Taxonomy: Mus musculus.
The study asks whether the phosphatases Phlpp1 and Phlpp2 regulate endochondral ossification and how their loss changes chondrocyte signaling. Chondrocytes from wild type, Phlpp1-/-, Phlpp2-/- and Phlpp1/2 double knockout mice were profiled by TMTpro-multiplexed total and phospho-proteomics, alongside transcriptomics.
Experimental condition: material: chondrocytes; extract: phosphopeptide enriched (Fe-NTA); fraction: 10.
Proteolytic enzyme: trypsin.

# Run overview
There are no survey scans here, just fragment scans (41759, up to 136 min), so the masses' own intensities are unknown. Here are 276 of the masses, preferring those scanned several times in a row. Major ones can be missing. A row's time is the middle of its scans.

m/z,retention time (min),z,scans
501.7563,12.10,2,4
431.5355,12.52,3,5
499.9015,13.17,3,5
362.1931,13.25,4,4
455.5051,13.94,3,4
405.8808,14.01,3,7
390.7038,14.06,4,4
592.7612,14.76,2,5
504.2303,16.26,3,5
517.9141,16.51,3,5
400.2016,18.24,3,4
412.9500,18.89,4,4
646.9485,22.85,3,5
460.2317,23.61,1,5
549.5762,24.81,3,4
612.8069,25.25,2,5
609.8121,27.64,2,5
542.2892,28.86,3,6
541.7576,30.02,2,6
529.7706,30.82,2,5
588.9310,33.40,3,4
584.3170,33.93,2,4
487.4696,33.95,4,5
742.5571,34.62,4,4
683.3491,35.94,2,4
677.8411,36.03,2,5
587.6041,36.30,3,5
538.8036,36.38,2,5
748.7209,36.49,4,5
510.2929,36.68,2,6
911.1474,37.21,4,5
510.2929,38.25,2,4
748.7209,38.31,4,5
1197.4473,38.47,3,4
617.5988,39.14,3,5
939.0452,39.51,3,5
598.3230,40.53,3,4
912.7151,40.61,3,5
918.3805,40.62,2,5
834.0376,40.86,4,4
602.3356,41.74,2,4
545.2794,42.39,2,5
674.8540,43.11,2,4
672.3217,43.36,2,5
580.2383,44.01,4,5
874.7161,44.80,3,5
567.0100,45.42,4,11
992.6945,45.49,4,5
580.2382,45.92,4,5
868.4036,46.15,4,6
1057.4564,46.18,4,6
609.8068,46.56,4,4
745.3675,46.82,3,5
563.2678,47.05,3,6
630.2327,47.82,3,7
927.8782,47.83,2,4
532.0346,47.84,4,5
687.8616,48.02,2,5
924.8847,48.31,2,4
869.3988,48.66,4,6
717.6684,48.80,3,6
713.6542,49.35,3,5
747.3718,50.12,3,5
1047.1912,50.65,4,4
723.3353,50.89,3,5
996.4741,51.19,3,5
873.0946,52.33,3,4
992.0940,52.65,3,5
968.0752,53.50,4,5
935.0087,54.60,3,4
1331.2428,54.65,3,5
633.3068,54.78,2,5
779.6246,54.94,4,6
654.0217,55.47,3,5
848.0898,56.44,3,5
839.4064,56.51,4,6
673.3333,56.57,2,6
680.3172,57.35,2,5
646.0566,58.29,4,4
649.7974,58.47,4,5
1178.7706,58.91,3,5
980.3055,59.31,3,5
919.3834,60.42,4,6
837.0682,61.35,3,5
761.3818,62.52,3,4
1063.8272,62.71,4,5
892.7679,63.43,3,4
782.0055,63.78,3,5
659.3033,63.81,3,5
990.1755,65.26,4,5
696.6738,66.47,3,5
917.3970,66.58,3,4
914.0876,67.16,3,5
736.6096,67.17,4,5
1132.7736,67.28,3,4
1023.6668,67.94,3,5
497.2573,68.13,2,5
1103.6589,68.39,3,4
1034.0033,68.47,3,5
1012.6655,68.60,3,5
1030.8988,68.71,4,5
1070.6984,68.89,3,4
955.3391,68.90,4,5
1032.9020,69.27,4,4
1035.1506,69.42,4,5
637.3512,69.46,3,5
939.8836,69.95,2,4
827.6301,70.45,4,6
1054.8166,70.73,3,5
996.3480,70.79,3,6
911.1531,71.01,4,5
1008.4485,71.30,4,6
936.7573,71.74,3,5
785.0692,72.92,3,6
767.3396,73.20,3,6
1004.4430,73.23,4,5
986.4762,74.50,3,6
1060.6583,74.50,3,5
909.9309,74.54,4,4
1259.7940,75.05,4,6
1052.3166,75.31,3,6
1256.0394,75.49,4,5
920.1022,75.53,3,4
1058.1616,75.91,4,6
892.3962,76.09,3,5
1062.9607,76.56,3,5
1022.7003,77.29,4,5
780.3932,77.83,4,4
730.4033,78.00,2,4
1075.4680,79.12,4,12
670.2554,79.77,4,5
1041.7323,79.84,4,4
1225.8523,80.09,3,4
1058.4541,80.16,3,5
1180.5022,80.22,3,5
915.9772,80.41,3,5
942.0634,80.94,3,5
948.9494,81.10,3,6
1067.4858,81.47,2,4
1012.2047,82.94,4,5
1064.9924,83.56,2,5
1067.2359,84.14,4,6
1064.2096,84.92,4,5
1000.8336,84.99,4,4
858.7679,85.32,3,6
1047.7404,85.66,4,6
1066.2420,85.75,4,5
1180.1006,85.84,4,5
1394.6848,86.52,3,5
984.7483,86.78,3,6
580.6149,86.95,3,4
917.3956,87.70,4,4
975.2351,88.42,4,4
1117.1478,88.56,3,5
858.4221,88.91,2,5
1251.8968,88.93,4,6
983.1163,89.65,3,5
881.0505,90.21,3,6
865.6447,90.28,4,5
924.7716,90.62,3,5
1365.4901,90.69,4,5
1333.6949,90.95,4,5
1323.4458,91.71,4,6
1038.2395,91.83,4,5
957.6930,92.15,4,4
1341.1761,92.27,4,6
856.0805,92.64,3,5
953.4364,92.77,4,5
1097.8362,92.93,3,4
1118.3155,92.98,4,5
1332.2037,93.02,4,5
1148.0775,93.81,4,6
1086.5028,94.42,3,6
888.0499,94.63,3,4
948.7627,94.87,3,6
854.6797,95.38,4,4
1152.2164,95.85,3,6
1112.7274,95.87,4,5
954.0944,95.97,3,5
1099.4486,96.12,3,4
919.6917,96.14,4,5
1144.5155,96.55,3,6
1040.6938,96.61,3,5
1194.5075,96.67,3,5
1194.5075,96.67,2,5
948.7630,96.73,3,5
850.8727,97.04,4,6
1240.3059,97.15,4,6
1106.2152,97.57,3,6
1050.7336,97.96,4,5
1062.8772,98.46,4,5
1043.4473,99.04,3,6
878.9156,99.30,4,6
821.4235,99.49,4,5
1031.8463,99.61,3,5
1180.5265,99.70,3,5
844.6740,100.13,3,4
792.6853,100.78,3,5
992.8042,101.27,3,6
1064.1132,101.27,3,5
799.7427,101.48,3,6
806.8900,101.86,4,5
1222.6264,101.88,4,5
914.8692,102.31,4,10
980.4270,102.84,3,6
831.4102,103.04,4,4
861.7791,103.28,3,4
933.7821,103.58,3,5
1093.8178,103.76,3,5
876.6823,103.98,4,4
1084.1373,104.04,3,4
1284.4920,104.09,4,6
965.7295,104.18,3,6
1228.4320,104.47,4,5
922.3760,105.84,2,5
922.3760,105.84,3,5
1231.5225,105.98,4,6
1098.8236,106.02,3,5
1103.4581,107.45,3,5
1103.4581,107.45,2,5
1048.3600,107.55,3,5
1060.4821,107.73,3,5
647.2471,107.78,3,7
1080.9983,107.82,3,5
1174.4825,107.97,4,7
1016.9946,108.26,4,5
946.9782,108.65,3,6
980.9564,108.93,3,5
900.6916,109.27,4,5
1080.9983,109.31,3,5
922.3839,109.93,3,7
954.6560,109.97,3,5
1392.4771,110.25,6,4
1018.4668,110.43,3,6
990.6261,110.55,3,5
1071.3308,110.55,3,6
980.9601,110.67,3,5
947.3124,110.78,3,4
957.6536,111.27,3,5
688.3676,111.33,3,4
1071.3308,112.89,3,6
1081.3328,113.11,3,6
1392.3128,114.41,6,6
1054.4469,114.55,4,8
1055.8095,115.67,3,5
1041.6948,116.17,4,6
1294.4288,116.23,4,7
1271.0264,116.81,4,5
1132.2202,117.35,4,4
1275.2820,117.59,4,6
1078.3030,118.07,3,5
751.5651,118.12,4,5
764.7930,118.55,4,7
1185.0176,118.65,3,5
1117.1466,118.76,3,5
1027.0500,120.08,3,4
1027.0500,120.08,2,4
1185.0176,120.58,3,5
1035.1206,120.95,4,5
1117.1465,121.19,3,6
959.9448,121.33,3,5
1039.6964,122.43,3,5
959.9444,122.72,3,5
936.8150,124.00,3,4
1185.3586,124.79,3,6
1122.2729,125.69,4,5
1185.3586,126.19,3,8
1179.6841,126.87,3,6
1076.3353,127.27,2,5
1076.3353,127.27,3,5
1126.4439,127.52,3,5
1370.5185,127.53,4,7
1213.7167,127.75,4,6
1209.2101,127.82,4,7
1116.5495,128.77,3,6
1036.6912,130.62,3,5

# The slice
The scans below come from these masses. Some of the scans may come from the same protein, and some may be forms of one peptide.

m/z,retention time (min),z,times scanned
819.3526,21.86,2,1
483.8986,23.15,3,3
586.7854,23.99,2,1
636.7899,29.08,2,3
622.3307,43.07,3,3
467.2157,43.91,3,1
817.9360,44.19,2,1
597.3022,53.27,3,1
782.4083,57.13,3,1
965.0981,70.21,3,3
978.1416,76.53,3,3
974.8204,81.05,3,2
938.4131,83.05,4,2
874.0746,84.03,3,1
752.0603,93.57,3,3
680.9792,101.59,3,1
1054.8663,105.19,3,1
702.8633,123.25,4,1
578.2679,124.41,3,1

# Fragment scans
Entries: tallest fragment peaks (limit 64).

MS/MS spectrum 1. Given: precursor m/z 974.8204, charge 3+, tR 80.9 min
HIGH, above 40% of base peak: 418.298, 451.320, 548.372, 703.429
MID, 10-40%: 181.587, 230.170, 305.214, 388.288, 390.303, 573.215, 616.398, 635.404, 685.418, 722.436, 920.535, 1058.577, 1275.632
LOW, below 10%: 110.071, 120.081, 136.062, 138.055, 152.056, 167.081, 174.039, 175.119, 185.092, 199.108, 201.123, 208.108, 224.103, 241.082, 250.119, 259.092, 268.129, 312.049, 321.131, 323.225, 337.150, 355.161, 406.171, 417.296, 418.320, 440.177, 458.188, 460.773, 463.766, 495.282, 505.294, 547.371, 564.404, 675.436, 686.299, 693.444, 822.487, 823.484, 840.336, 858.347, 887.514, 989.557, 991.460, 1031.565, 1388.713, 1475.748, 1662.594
Call: (tmtpro)-LPTSPSGSEDLSSVSSS(ph)PTSSPK(tmtpro) (0.90)
Protein: KAT8 regulatory NSL complex subunit 3 (Kansl3, A2RSY1)
Peak annotations: y(1) (451.320), y(2) (548.372), y(3) (635.404), y(4) (722.436), y(5) (823.484), y(6) (920.535), y(6)²⁺ (460.773), b(1) (418.298), b(3) (616.398), b(4) (703.429), b(6) (887.514), b(8) (1031.565), b(10) (1275.632), b(11) (1388.713), b(12) (1475.748), y(7)-H3PO4 (989.557), y(7)-H3PO4²⁺ (495.282), b(4)-H2O (685.418), a(1) (390.303), a(4) (675.436), int. SP-H2O (167.081), int. SP (185.092), int. PT (199.108), int. LS (201.123), int. PSGSE (458.188), int. PSGSED (573.215), whole tag (305.214)

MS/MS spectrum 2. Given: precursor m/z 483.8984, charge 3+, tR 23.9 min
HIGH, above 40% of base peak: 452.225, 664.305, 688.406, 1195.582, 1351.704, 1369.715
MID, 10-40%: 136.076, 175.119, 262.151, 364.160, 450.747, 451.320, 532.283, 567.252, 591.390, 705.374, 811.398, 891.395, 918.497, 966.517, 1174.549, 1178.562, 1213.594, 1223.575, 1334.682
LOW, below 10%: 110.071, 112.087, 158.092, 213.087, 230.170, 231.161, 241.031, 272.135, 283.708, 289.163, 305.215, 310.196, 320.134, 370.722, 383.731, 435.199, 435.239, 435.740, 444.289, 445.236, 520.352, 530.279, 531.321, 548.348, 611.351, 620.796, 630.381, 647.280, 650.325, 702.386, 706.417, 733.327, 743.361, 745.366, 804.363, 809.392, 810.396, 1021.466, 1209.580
Call: (tmtpro)-RSAS(ph)PDYNR (0.99)
Protein: E3 ubiquitin-protein ligase TRIP12 (Trip12, G5E870)
Peak annotations: y(1) (175.119), y(2) (289.163), y(3) (452.225), y(4) (567.252), y(5) (664.305), b(1)²⁺ (231.161), b(2) (548.348), b(3)²⁺ (310.196), y(1)-NH3 (158.092), y(2)-NH3 (272.135), y(3)-NH3 (435.199), y(5)-NH3 (647.280), y(6)-H3PO4 (733.327), y(7)-H3PO4 (804.363), y(8)-H3PO4 (891.395), b(2)-NH3 (531.321), b(4)-H3PO4 (688.406), b(6)-H3PO4²⁺ (450.747), b(7)-H3PO4²⁺ (532.283), a(2) (520.352), a(3) (591.390), immonium R-NH3 (112.087), immonium Y (136.076), whole tag (305.215)

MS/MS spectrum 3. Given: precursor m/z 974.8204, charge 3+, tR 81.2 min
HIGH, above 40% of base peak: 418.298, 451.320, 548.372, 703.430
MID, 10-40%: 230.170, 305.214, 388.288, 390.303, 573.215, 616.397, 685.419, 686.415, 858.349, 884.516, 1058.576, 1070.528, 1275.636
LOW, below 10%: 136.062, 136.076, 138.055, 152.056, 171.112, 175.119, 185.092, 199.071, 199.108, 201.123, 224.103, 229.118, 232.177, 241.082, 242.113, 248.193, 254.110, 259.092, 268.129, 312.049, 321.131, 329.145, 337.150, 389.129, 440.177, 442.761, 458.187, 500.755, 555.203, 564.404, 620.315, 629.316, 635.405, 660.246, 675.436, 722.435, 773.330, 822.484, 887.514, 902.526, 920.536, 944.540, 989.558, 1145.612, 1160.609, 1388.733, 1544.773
Same precursor as scan 1 and at about the same time. Shared peaks include scan 1's b(6), b(10), b(11), y(1), y(2), y(3), y(4) and y(6).
Call: (tmtpro)-LPTSPSGSEDLSSVSSS(ph)PTSSPK(tmtpro) (0.70); (tmtpro)-LPTSPSGSEDLSSVS(ph)SSPTSSPK(tmtpro) (0.05); (tmtpro)-LPTSPSGSEDLSSVSS(ph)SPTSSPK(tmtpro) (0.05); (tmtpro)-LPTSPSGSEDLSS(ph)VSSSPTSSPK(tmtpro) (0.05)
The peaks do not settle the modification site.
Protein: KAT8 regulatory NSL complex subunit 3 (Kansl3, A2RSY1)
Peak annotations for the leading candidate: y(1) (451.320), y(2) (548.372), y(3) (635.405), y(4) (722.435), y(6) (920.536), b(1) (418.298), b(3) (616.397), b(4) (703.430), b(6) (887.514), b(7) (944.540), b(9) (1160.609), b(10) (1275.636), b(11) (1388.733), y(6)-H2O (902.526), y(7)-H3PO4 (989.558), b(4)-H2O (685.419), b(13)-H2O (1544.773), a(1) (390.303), a(4) (675.436), int. PT-CO (171.112), int. SP (185.092), int. PT (199.108), int. LS (201.123), int. PSG-H2O (224.103), int. DL (229.118), int. PSG (242.113), int. SPSG (329.145), int. GSED (389.129), int. PSGSE (458.187), int. PSGSED (573.215), whole tag (305.214)

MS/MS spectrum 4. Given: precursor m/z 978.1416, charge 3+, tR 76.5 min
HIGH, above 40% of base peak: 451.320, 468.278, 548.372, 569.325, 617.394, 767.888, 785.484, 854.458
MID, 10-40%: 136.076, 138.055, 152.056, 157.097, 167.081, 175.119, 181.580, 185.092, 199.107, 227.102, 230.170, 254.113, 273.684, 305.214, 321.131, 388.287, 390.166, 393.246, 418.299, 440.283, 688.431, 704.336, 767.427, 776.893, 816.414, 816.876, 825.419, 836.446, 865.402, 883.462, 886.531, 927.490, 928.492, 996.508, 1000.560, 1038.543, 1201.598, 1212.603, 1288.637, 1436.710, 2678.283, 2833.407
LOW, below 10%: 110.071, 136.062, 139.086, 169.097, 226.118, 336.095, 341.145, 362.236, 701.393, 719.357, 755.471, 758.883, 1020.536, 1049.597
Call: (tmtpro)-YTPTSPSYSPSSPEYTPAS(ph)PK(tmtpro) (0.99)
Protein: DNA-directed RNA polymerase II subunit RPB1 (Polr2a, P08775)
Peak annotations: y(1) (451.320), y(2) (548.372), y(5) (883.462), b(1) (468.278), b(2) (569.325), b(4) (767.427), b(5) (854.458), b(7) (1038.543), b(8) (1201.598), b(9) (1288.637), y(3)-H3PO4 (617.394), y(4)-H3PO4 (688.431), y(5)-H3PO4 (785.484), y(5)-H3PO4²⁺ (393.246), y(6)-H3PO4 (886.531), y(7)-H3PO4 (1049.597), b(5)-H2O (836.446), b(7)-H2O (1020.536), a(1) (440.283), int. SP-CO (157.097), int. SP-H2O (167.081), int. PA (169.097), int. SP (185.092), int. TP (199.107), int. PE (227.102), int. PAS(ph) (336.095), int. PEY (390.166), immonium Y (136.076), whole tag (305.214)

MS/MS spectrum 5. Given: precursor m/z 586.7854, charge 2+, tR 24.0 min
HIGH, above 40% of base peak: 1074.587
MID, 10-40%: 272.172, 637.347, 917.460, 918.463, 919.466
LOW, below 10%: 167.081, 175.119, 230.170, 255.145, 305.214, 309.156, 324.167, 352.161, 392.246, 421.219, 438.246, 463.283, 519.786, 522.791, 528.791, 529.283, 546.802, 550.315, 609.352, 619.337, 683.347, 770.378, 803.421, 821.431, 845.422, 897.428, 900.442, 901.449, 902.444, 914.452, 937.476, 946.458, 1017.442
Call: (tmtpro)-SASSPS(ph)PR (0.99)
Protein: E3 ubiquitin-protein ligase TRIP12 (Trip12, G5E870)
Peak annotations: y(1) (175.119), y(2) (272.172), b(1) (392.246), b(2) (463.283), b(3) (550.315), b(4) (637.347), y(2)-NH3 (255.145), y(4)-H3PO4 (438.246), y(7)-H3PO4 (683.347), b(4)-H2O (619.337), b(6)-H3PO4 (803.421), a(4) (609.352), whole tag (305.214)

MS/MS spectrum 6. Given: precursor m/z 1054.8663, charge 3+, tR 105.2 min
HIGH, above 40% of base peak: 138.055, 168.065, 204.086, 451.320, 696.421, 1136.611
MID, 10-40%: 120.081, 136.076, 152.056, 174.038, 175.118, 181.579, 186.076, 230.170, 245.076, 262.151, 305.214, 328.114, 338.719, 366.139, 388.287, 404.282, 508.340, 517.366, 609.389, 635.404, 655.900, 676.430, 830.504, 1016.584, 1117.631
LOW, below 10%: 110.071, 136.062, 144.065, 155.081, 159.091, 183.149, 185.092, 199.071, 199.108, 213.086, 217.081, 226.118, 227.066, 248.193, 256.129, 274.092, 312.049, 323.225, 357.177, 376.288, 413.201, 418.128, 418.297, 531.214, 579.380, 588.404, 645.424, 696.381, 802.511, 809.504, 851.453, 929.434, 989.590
Call: (tmtpro)-VLAGGQWTGS(ph)TENLEVPDDISTGK(tmtpro) (0.65); (tmtpro)-VLAGGQWTGST(ph)ENLEVPDDISTGK(tmtpro) (0.30)
The peaks do not settle the modification site.
Protein: Girdin (Ccdc88a, Q5SNZ0)
Peak annotations for the leading candidate: y(1) (451.320), y(2) (508.340), y(3) (609.389), y(4) (696.421), y(5) (809.504), y(8) (1136.611), b(1) (404.282), b(2) (517.366), b(3) (588.404), b(4) (645.424), b(6) (830.504), b(7) (1016.584), b(8) (1117.631), a(1) (376.288), a(6) (802.511), int. PDD (328.114), int. ENL (357.177), immonium W (159.091), whole tag (305.214)

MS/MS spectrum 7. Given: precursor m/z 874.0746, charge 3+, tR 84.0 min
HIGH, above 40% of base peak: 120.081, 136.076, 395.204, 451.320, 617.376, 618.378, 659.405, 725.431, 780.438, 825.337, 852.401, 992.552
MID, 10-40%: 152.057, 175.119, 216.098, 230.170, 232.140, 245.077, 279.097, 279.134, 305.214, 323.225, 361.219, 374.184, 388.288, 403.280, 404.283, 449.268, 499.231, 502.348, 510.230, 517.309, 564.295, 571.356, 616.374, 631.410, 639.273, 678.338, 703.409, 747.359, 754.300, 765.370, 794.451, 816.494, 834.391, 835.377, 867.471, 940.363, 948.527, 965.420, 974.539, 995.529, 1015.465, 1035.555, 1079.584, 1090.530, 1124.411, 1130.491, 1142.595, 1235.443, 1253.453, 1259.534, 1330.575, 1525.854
Call: (tmtpro)-GSDNSSYDEALSPTS(ph)PGPLSVR (0.98)
Protein: Polyhomeotic-like protein 1 (Phc1, Q64028)
Peak annotations: y(1) (175.119), y(3) (361.219), y(5) (571.356), y(7) (725.431), y(10) (1090.530), b(2) (449.268), b(3) (564.295), b(4) (678.338), b(5) (765.370), b(6) (852.401), b(7) (1015.465), b(8) (1130.491), b(9) (1259.534), b(10) (1330.575), y(8)-H3PO4 (794.451), y(10)-H3PO4 (992.552), y(11)-H3PO4 (1079.584), b(5)-H2O (747.359), b(6)-H2O (834.391), b(6)-NH3 (835.377), immonium Y (136.076), whole tag (305.214)

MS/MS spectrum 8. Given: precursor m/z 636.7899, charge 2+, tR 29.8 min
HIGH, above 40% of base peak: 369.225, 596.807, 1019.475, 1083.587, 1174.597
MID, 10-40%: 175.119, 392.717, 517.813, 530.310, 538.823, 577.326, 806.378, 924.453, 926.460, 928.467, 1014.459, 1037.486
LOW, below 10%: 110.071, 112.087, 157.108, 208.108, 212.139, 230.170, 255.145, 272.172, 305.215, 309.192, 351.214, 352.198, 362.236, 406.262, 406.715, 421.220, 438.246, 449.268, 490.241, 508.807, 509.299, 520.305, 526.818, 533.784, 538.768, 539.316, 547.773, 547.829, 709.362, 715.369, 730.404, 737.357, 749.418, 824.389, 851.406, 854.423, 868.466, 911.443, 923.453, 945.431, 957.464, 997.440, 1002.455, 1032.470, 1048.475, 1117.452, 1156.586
Call: (tmtpro)-GSAGC(cam)S(ph)PPR (0.99)
Protein: Polymerase (RNA) I polypeptide D (Polr1d, Q9D1M1)
Peak annotations: y(1) (175.119), y(2) (272.172), y(3) (369.225), b(1) (362.236), b(2) (449.268), b(3) (520.305), b(4) (577.326), b(5) (737.357), y(1)-H2O (157.108), y(2)-NH3 (255.145), y(3)-H2O (351.214), y(3)-NH3 (352.198), y(4)-H3PO4 (438.246), b(6)-H3PO4 (806.378), a(5) (709.362), immonium R-NH3 (112.087), whole tag (305.215)

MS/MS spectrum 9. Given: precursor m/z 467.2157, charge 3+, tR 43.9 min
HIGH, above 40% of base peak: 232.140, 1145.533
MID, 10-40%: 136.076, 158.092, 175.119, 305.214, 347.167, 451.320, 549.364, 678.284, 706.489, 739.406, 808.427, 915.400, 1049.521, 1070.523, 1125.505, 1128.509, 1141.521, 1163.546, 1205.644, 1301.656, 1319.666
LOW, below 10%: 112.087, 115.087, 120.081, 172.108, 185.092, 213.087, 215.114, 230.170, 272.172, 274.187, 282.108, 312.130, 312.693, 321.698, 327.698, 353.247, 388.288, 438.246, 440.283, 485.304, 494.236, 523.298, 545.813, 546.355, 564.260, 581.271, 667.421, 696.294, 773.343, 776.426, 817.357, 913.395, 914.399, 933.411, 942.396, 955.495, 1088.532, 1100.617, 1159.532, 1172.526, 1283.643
Call: (tmtpro)-YRDS(ph)FDGR (0.99)
Protein: Nuclear receptor coactivator 5 (Ncoa5, Q91W39)
Peak annotations: y(1) (175.119), y(2) (232.140), y(3) (347.167), y(4) (494.236), b(2)²⁺ (312.693), b(3) (739.406), y(1)-NH3 (158.092), y(2)-NH3 (215.114), y(6)-H3PO4 (678.284), b(4)-H3PO4 (808.427), b(5)-H3PO4 (955.495), b(6)-H3PO4 (1070.523), a(1) (440.283), immonium R-NH3 (112.087), immonium F (120.081), immonium Y (136.076), whole tag (305.214)

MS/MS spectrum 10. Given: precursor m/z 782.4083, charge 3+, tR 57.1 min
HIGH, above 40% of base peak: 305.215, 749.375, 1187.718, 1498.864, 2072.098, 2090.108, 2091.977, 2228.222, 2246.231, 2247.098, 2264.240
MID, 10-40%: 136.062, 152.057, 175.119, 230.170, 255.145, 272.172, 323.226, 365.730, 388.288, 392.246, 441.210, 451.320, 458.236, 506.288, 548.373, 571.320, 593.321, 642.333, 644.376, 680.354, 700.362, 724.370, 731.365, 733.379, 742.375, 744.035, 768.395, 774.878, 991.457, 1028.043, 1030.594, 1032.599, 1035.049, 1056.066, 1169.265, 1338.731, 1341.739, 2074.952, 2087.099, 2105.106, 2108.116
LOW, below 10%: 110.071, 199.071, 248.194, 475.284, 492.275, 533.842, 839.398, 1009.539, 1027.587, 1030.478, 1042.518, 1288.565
Call: (tmtpro)-SNSSS(ph)PVDK(tmtpro)LNQQPR (0.99)
Protein: Vasculin (Gpbp1, Q6NXH3)
Peak annotations: y(1) (175.119), y(2) (272.172), y(5) (642.333), y(7) (1187.718), y(10) (1498.864), b(1) (392.246), b(2) (506.288), b(3) (593.321), b(4) (680.354), y(2)-NH3 (255.145), b(5)-H3PO4 (749.375), whole tag (305.215)

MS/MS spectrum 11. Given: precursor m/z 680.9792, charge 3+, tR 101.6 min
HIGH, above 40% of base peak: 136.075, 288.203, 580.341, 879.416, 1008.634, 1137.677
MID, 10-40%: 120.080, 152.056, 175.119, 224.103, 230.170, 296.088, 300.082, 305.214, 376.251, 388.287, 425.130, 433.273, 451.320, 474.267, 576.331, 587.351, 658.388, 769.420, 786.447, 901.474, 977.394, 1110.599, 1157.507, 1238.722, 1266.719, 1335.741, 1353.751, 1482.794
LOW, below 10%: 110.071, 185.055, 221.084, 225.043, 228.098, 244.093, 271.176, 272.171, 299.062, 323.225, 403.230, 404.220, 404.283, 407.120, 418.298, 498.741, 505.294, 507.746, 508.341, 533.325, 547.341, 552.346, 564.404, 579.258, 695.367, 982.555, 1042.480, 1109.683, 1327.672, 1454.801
Call: (tmtpro)-AGFDS(ph)DYDQALADIR (0.99)
Protein: DNA mismatch repair protein Msh6 (Msh6, P54276)
Peak annotations: y(1) (175.119), y(2) (288.203), y(3) (403.230), y(4) (474.267), y(5) (587.351), y(6) (658.388), y(7) (786.447), y(8) (901.474), b(1) (376.251), b(2) (433.273), b(3) (580.341), b(4) (695.367), b(6) (977.394), y(2)-NH3 (271.176), y(7)-NH3 (769.420), b(6)-H3PO4 (879.416), b(7)-H3PO4 (1042.480), b(8)-H3PO4 (1157.507), a(3) (552.346), int. DQ (244.093), immonium F (120.080), immonium Y (136.075), whole tag (305.214)

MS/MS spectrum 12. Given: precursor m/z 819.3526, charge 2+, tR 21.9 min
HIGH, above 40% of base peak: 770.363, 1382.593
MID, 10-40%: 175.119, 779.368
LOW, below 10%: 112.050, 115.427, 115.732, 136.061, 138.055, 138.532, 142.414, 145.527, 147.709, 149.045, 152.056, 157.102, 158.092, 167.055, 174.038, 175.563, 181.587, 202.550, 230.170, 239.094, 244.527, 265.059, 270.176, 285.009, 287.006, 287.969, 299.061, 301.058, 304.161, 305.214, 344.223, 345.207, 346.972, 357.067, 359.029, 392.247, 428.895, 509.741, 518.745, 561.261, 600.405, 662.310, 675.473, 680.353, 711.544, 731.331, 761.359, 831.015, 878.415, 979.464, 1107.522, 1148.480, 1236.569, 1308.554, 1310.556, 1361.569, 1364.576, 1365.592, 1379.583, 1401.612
Call: (tmtpro)-SGSGSES(ph)TGAEER (0.98)
Protein: E3 ubiquitin-protein ligase TRIP12 (Trip12, G5E870)
Peak annotations: y(1) (175.119), y(2) (304.161), y(5) (561.261), y(6) (662.310), b(1) (392.247), b(5) (680.353), y(1)-NH3 (158.092), y(7)-H3PO4 (731.331), y(12)-H3PO4 (1148.480), b(7)-H3PO4 (878.415), b(8)-H3PO4 (979.464), b(10)-H3PO4 (1107.522), b(11)-H3PO4 (1236.569), p-H3PO4²⁺ (770.363), whole tag (305.214)

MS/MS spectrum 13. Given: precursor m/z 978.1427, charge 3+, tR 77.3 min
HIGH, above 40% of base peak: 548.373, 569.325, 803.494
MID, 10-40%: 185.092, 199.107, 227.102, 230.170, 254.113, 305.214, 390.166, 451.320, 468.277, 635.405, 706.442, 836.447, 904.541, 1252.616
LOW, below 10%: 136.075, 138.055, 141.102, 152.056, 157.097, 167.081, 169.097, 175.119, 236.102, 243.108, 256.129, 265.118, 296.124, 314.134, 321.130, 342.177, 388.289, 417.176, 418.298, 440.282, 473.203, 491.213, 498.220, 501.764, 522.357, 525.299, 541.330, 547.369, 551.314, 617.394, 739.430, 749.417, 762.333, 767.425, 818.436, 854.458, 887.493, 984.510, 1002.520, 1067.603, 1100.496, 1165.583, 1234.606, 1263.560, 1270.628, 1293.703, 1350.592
Same precursor as scan 4. A modification may sit on another residue here, which would move the fragments between the two sites. Shared peaks include that scan's b(1), b(2), b(4), y(1) and y(2).
Call: (tmtpro)-YTPTS(ph)PSYSPSSPEYTPASPK(tmtpro) (0.70); (tmtpro)-YTPTSPS(ph)YSPSSPEYTPASPK(tmtpro) (0.20)
The peaks do not settle the modification site.
Protein: DNA-directed RNA polymerase II subunit RPB1 (Polr2a, P08775)
Peak annotations for the leading candidate: y(1) (451.320), y(2) (548.373), y(3) (635.405), y(4) (706.442), y(5) (803.494), y(6) (904.541), y(7) (1067.603), y(9) (1293.703), b(1) (468.277), b(2) (569.325), b(4) (767.425), y(3)-H2O (617.394), y(7)-H2O²⁺ (525.299), b(2)-H2O (551.314), b(4)-H2O (749.417), b(5)-H3PO4 (836.447), b(7)-H2O (1100.496), b(8)-H2O (1263.560), b(9)-H3PO4 (1270.628), b(9)-H2O (1350.592), a(1) (440.282), a(2) (541.330), a(4) (739.430), int. PA-CO (141.102), int. PS-CO (157.097), int. PS-H2O (167.081), int. PA (169.097), int. PS (185.092), int. TP (199.107), int. PE (227.102), int. PAS (256.129), int. YT (265.118), int. SPE-H2O (296.124), int. SPE (314.134), int. PEY (390.166), int. PEYT (491.213), int. PSSPE (498.220), immonium Y (136.075), whole tag (305.214)

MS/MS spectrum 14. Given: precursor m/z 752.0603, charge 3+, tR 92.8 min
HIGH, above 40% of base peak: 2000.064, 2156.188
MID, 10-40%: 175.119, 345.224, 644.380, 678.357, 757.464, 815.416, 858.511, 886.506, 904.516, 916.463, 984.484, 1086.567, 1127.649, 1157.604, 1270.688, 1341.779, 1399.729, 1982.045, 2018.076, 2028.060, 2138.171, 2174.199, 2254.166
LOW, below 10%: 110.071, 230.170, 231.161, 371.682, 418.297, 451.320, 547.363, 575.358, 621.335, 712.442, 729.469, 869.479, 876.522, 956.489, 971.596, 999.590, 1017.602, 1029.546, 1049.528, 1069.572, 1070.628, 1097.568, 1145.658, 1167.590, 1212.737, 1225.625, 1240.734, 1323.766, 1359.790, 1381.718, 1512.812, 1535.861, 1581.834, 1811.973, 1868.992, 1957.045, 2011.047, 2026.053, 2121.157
Call: (tmtpro)-RNS(ph)IEIAGLTHGFEGLR (0.99)
Protein: Tyrosine-protein phosphatase non-receptor type 21 (Ptpn21, Q62136)
Peak annotations: y(1) (175.119), y(3) (345.224), y(5) (621.335), y(6) (678.357), y(7) (815.416), y(8) (916.463), y(9) (1029.546), y(10) (1086.567), y(11) (1157.604), y(12) (1270.688), y(13) (1399.729), y(14) (1512.812), b(1)²⁺ (231.161), b(2) (575.358), b(3)²⁺ (371.682), b(5) (984.484), b(6) (1097.568), b(8) (1225.625), y(13)-H2O (1381.718), y(15)-H3PO4 (1581.834), b(3)-H3PO4 (644.380), b(4)-H3PO4 (757.464), b(5)-H3PO4 (886.506), b(6)-H3PO4 (999.590), b(7)-H3PO4 (1070.628), b(8)-H3PO4 (1127.649), b(9)-H3PO4 (1240.734), b(10)-H3PO4 (1341.779), b(12)-H3PO4 (1535.861), b(14)-H3PO4 (1811.973), b(15)-H3PO4 (1868.992), a(2) (547.363), a(5) (956.489), a(6) (1069.572), p (2254.166), immonium H (110.071)

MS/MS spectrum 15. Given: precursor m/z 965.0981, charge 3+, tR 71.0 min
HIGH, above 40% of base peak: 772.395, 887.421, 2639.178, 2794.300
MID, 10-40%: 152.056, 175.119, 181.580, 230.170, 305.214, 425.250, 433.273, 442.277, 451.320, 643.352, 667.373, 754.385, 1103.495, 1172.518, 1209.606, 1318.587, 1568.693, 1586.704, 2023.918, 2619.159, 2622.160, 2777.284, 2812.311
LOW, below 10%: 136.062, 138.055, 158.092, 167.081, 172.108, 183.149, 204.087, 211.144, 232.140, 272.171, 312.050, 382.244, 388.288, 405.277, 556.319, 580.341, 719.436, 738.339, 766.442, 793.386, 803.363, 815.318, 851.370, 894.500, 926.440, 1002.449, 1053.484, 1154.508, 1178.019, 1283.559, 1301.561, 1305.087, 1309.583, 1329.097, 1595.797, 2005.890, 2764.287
Call: (tmtpro)-QFSVQAEDERES(ph)TDDESNPLGR (0.95)
Protein: E3 ubiquitin-protein ligase TRIP12 (Trip12, G5E870)
Peak annotations: y(1) (175.119), y(2) (232.140), y(4) (442.277), y(5) (556.319), y(6) (643.352), y(7) (772.395), y(8) (887.421), y(9) (1002.449), y(10) (1103.495), b(1) (433.273), b(2) (580.341), b(3) (667.373), b(4) (766.442), b(5) (894.500), b(8) (1209.606), y(1)-NH3 (158.092), y(4)-NH3 (425.250), y(7)-H2O (754.385), y(11)-H3PO4 (1172.518), y(12)-H3PO4 (1301.561), y(14)-H3PO4 (1586.704), y(15)-H3PO4²⁺ (851.370), b(15)-H3PO4 (2023.918), a(1) (405.277), int. PL-CO (183.149), int. PL (211.144), whole tag (305.214)

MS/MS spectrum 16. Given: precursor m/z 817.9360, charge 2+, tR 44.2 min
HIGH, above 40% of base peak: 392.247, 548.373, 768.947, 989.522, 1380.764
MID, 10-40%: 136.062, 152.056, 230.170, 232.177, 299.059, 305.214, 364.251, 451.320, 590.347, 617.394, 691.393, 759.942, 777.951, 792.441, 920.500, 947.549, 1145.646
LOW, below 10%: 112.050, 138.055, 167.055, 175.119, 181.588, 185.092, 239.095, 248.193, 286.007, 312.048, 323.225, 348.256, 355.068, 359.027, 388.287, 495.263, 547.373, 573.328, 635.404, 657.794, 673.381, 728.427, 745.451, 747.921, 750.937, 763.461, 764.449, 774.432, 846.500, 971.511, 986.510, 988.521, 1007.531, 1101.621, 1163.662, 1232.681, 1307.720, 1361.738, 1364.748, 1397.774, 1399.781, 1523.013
Call: (tmtpro)-SPTTTQS(ph)PK(tmtpro) (0.99)
Protein: E3 ubiquitin-protein ligase TRIP12 (Trip12, G5E870)
Peak annotations: y(1) (451.320), y(2) (548.373), b(1) (392.247), b(3) (590.347), b(4) (691.393), b(5) (792.441), b(6) (920.500), y(3)-H3PO4 (617.394), y(4)-H3PO4 (745.451), y(5)-H3PO4 (846.500), y(6)-H3PO4 (947.549), y(8)-H3PO4 (1145.646), y(8)-H3PO4²⁺ (573.328), b(4)-H2O (673.381), b(5)-H2O (774.432), b(7)-H3PO4 (989.522), a(1) (364.251), a(5) (764.449), p-H3PO4²⁺ (768.947), whole tag (305.214)

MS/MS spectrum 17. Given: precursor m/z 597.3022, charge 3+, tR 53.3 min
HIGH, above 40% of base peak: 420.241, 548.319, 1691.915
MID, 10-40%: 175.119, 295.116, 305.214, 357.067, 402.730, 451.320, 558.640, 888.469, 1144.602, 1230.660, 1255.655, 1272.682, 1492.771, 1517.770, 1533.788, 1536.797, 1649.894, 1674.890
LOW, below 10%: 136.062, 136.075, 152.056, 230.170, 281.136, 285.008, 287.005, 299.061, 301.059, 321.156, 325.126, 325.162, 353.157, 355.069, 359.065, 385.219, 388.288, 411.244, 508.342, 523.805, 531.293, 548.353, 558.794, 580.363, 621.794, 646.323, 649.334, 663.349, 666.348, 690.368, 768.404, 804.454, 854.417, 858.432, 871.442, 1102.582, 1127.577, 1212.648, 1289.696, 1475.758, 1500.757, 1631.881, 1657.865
Call: (tmtpro)-DIRDS(ph)RDPLYR (0.99)
Protein: Nuclear receptor coactivator 5 (Ncoa5, Q91W39)
Peak annotations: y(1) (175.119), y(4) (548.319), y(5) (663.349), b(1) (420.241), b(4) (804.454), b(4)²⁺ (402.730), b(7)²⁺ (621.794), y(2)-NH3 (321.156), y(4)-NH3 (531.293), y(5)-NH3 (646.323), y(7)-H3PO4 (888.469), y(10)-H3PO4 (1272.682), b(7)-H3PO4 (1144.602), int. IRD (385.219), immonium Y (136.075), whole tag (305.214)

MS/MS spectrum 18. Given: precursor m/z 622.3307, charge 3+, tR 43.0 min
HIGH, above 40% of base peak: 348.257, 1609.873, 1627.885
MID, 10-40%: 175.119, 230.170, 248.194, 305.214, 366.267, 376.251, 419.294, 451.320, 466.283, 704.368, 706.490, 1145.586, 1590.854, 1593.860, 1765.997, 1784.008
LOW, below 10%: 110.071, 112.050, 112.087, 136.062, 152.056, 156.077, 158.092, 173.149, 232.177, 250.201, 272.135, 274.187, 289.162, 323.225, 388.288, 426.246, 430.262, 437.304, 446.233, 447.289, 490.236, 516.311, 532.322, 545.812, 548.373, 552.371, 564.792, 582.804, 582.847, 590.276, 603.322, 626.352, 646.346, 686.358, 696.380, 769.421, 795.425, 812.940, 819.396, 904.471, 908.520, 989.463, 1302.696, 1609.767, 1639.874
Call: (tmtpro)-AAS(ph)K(tmtpro)DTISNNR (0.99)
Protein: E3 ubiquitin-protein ligase TRIP12 (Trip12, G5E870)
Peak annotations: y(1) (175.119), y(2) (289.162), y(4) (490.236), y(5) (603.322), y(6) (704.368), y(7) (819.396), y(8)²⁺ (626.352), b(1) (376.251), b(2) (447.289), y(1)-NH3 (158.092), y(2)-NH3 (272.135), y(6)-H2O (686.358), y(10)-H3PO4²⁺ (696.380), b(3)-H3PO4 (516.311), b(5)-H3PO4²⁺ (532.322), b(6)-H3PO4²⁺ (582.847), a(1) (348.257), a(2) (419.294), immonium R-NH3 (112.087), whole tag (305.214)

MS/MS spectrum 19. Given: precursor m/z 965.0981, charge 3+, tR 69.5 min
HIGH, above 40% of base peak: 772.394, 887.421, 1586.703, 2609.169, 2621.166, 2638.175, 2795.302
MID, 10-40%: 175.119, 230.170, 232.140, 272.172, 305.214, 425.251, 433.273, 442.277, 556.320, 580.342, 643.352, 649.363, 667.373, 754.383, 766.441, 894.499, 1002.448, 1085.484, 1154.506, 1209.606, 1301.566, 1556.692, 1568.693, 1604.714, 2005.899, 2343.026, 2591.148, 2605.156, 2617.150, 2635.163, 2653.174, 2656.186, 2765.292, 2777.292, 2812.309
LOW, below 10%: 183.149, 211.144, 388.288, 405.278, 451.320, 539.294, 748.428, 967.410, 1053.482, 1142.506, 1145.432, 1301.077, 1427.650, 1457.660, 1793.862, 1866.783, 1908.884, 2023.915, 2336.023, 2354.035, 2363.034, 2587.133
The same precursor as scan 15. A modification may sit on another residue here, which would move the fragments between the two sites. Recurring here: scan 15's y(1), y(2), y(4), y(5), y(6), y(7), y(8) and y(9).
Call: (tmtpro)-QFSVQAEDEREST(ph)DDESNPLGR (0.75); (tmtpro)-QFSVQAEDERES(ph)TDDESNPLGR (0.20)
The peaks do not settle the modification site.
Protein: E3 ubiquitin-protein ligase TRIP12 (Trip12, G5E870)
Peak annotations for the leading candidate: y(1) (175.119), y(2) (232.140), y(4) (442.277), y(5) (556.320), y(6) (643.352), y(7) (772.394), y(8) (887.421), y(9) (1002.448), b(1) (433.273), b(2) (580.342), b(3) (667.373), b(4) (766.441), b(5) (894.499), b(8) (1209.606), y(4)-NH3 (425.251), y(5)-NH3 (539.294), y(7)-H2O (754.383), y(10)-H3PO4 (1085.484), y(12)-H3PO4 (1301.566), y(13)-H3PO4 (1457.660), y(14)-H3PO4 (1586.703), y(21)-H3PO4 (2363.034), b(3)-H2O (649.363), b(4)-H2O (748.428), b(13)-H3PO4 (1793.862), b(14)-H3PO4 (1908.884), b(15)-H3PO4 (2023.915), b(18)-H3PO4 (2354.035), a(1) (405.278), int. PL-CO (183.149), int. PL (211.144), whole tag (305.214)

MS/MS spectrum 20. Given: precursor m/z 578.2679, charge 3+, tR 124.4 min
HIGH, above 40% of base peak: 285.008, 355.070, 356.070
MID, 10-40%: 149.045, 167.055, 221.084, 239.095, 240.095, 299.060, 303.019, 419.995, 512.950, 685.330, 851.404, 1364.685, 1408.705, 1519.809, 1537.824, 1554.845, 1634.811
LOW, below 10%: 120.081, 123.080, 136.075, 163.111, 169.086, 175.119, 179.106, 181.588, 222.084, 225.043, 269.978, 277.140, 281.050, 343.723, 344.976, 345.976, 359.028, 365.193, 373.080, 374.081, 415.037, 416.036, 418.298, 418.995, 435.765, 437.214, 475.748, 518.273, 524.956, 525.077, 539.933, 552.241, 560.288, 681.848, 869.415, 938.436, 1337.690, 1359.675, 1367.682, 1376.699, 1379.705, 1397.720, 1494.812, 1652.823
Call: no reliable match

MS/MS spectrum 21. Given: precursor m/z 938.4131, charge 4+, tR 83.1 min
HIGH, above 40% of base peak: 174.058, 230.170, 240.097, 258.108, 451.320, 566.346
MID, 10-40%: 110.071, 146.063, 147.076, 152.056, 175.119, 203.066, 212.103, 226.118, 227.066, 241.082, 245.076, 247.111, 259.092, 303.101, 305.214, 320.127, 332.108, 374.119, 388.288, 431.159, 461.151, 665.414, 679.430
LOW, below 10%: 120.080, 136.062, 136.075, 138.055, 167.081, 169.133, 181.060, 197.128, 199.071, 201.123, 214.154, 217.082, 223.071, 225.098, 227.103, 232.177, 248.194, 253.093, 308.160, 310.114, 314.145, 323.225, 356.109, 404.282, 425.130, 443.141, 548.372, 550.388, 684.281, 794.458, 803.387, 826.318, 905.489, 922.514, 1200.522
Call: (ac)-MEQLS(ph)DEEIDHGAEEDSDK(tmtpro)EDQDLDK(tmtpro) (0.55); (ac)-MEQLSDEEIDHGAEEDS(ph)DK(tmtpro)EDQDLDK(tmtpro) (0.30)
The peaks do not settle the modification site.
Protein: Ras association (RalGDS/AF-6) and pleckstrin homology domains 1 (Raph1, F2Z3U3)
Peak annotations for the leading candidate: y(1) (451.320), y(2) (566.346), y(3) (679.430), y(4) (794.458), y(5) (922.514), b(1) (174.058), b(2) (303.101), b(3) (431.159), y(5)-NH3 (905.489), a(1) (146.063), int. GAE-H2O (240.097), int. GAE (258.108), int. DHG (310.114), int. EDS (332.108), int. DEE-H2O (356.109), int. DEE (374.119), int. EEDS (461.151), immonium H (110.071), whole tag (305.214)

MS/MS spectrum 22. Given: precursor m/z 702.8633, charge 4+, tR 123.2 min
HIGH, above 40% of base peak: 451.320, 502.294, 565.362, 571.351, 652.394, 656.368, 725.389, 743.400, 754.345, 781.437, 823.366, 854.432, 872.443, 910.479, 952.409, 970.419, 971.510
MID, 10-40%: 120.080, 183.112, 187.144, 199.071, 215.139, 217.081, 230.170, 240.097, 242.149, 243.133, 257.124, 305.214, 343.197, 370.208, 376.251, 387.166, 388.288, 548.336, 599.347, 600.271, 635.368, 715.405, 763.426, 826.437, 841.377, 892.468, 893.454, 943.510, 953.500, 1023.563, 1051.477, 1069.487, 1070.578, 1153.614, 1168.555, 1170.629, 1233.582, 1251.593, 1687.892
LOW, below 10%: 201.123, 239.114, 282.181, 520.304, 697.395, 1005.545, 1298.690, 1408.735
Call: (tmtpro)-AGS(ph)PGSEVVTLQQFLEESNK(tmtpro) (0.99)
Protein: Girdin (Ccdc88a, Q5SNZ0)
Peak annotations: y(1) (451.320), y(2) (565.362), y(3) (652.394), y(4) (781.437), y(5) (910.479), y(6) (1023.563), y(7) (1170.629), y(8) (1298.690), b(1) (376.251), b(3) (600.271), b(5) (754.345), b(6) (841.377), b(7) (970.419), b(8) (1069.487), b(9) (1168.555), y(2)-NH3 (548.336), y(3)-NH3 (635.368), y(4)-H2O (763.426), y(5)-H2O (892.468), y(5)-NH3 (893.454), y(6)-H2O (1005.545), y(7)-NH3 (1153.614), y(9)-H2O (1408.735), b(3)-H3PO4 (502.294), b(4)-H3PO4 (599.347), b(5)-H3PO4 (656.368), b(6)-H3PO4 (743.400), b(6)-H2O (823.366), b(7)-H3PO4 (872.443), b(7)-H2O (952.409), b(8)-H3PO4 (971.510), b(8)-H2O (1051.477), b(9)-H3PO4 (1070.578), b(10)-H2O (1251.593), b(14)-H3PO4 (1687.892), int. VT-H2O (183.112), int. TL-CO (187.144), int. SE-H2O (199.071), int. VT (201.123), int. TL (215.139), int. SE (217.081), int. LQ (242.149), int. LE (243.133), int. QQ (257.124), int. TLQ (343.197), int. LQQ (370.208), immonium F (120.080), whole tag (305.214)

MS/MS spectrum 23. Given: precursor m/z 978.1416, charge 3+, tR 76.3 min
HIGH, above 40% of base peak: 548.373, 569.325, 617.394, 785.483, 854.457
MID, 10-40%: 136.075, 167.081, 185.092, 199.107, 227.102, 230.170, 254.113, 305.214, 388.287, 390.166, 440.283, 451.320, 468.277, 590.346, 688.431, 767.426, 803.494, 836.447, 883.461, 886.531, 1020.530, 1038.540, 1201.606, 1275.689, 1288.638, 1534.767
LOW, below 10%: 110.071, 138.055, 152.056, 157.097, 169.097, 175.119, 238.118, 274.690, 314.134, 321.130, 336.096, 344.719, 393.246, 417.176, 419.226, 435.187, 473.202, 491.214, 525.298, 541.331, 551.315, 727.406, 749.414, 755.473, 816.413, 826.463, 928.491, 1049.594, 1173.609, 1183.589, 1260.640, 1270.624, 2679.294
The same precursor as scan 4 and at about the same time. The peaks in common include that scan's b(4), b(5), b(7), b(8), b(9), y(1), y(2) and y(5).
Call: (tmtpro)-YTPTSPSYSPSSPEYTPAS(ph)PK(tmtpro) (0.99)
Protein: DNA-directed RNA polymerase II subunit RPB1 (Polr2a, P08775)
Peak annotations: y(1) (451.320), y(2) (548.373), y(2)²⁺ (274.690), y(5) (883.461), b(1) (468.277), b(2) (569.325), b(4) (767.426), b(5) (854.457), b(7) (1038.540), b(8) (1201.606), b(9) (1288.638), y(3)-H3PO4 (617.394), y(4)-H3PO4 (688.431), y(4)-H3PO4²⁺ (344.719), y(5)-H3PO4 (785.483), y(5)-H3PO4²⁺ (393.246), y(6)-H3PO4 (886.531), y(7)-H3PO4 (1049.594), y(7)-H3PO4²⁺ (525.298), y(9)-H3PO4 (1275.689), b(2)-H2O (551.315), b(4)-H2O (749.414), b(5)-H2O (836.447), b(7)-H2O (1020.530), b(8)-H2O (1183.589), b(9)-H2O (1270.624), a(1) (440.283), a(2) (541.331), a(5) (826.463), a(8) (1173.609), a(9) (1260.640), int. SP-CO (157.097), int. SP-H2O (167.081), int. PA (169.097), int. SP (185.092), int. TP (199.107), int. PE (227.102), int. SPE (314.134), int. PAS(ph) (336.096), int. PEY (390.166), int. SPSY (435.187), int. PEYT (491.214), immonium Y (136.075), whole tag (305.214)

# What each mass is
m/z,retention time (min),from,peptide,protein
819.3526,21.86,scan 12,(tmtpro)-SGSGSES(ph)TGAEER,Trip12
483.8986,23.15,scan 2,(tmtpro)-RSAS(ph)PDYNR,Trip12
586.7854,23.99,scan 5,(tmtpro)-SASSPS(ph)PR,Trip12
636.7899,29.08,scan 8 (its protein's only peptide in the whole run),(tmtpro)-GSAGC(cam)S(ph)PPR,Polr1d (rests on one peptide)
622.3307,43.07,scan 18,(tmtpro)-AAS(ph)K(tmtpro)DTISNNR,Trip12
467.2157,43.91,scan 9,(tmtpro)-YRDS(ph)FDGR,Ncoa5
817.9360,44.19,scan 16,(tmtpro)-SPTTTQS(ph)PK(tmtpro),Trip12
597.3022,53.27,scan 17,(tmtpro)-DIRDS(ph)RDPLYR,Ncoa5
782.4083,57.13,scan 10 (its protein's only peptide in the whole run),(tmtpro)-SNSSS(ph)PVDK(tmtpro)LNQQPR,Gpbp1 (rests on one peptide)
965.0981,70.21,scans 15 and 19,(tmtpro)-QFSVQAEDERES(ph)TDDESNPLGR,Trip12
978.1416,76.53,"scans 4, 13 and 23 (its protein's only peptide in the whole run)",(tmtpro)-YTPTSPSYSPSSPEYTPAS(ph)PK(tmtpro),Polr2a (rests on one peptide)
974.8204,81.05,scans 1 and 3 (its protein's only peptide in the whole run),(tmtpro)-LPTSPSGSEDLSSVSSS(ph)PTSSPK(tmtpro),Kansl3 (rests on one peptide)
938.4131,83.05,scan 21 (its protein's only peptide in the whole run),(ac)-MEQLS(ph)DEEIDHGAEEDSDK(tmtpro)EDQDLDK(tmtpro) (site uncertain),Raph1 (rests on one peptide)
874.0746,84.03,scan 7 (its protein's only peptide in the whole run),(tmtpro)-GSDNSSYDEALSPTS(ph)PGPLSVR,Phc1 (rests on one peptide)
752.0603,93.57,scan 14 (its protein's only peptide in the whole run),(tmtpro)-RNS(ph)IEIAGLTHGFEGLR,Ptpn21 (rests on one peptide)
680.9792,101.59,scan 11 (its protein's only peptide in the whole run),(tmtpro)-AGFDS(ph)DYDQALADIR,Msh6 (rests on one peptide)
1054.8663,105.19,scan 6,(tmtpro)-VLAGGQWTGS(ph)TENLEVPDDISTGK(tmtpro) (site uncertain),Ccdc88a
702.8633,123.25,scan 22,(tmtpro)-AGS(ph)PGSEVVTLQQFLEESNK(tmtpro),Ccdc88a
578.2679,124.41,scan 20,unassigned,-

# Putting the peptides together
- Scans 2, 5, 12, 15, 16, 18 and 19: 6 peptides of E3 ubiquitin-protein ligase TRIP12 (Trip12, G5E870). These scans cover residues 74-82, 159-171, 236-243, 1063-1071, 1109-1119 and 1398-1419 of its 2025 residues.
- Scans 6 and 22: 2 peptides of Girdin (Ccdc88a, Q5SNZ0). These scans cover residues 1500-1523 and 1675-1694 of its 1873 residues.
- Scans 9 and 17: 2 peptides of Nuclear receptor coactivator 5 (Ncoa5, Q91W39). These scans cover residues 112-122 and 148-155 of its 579 residues.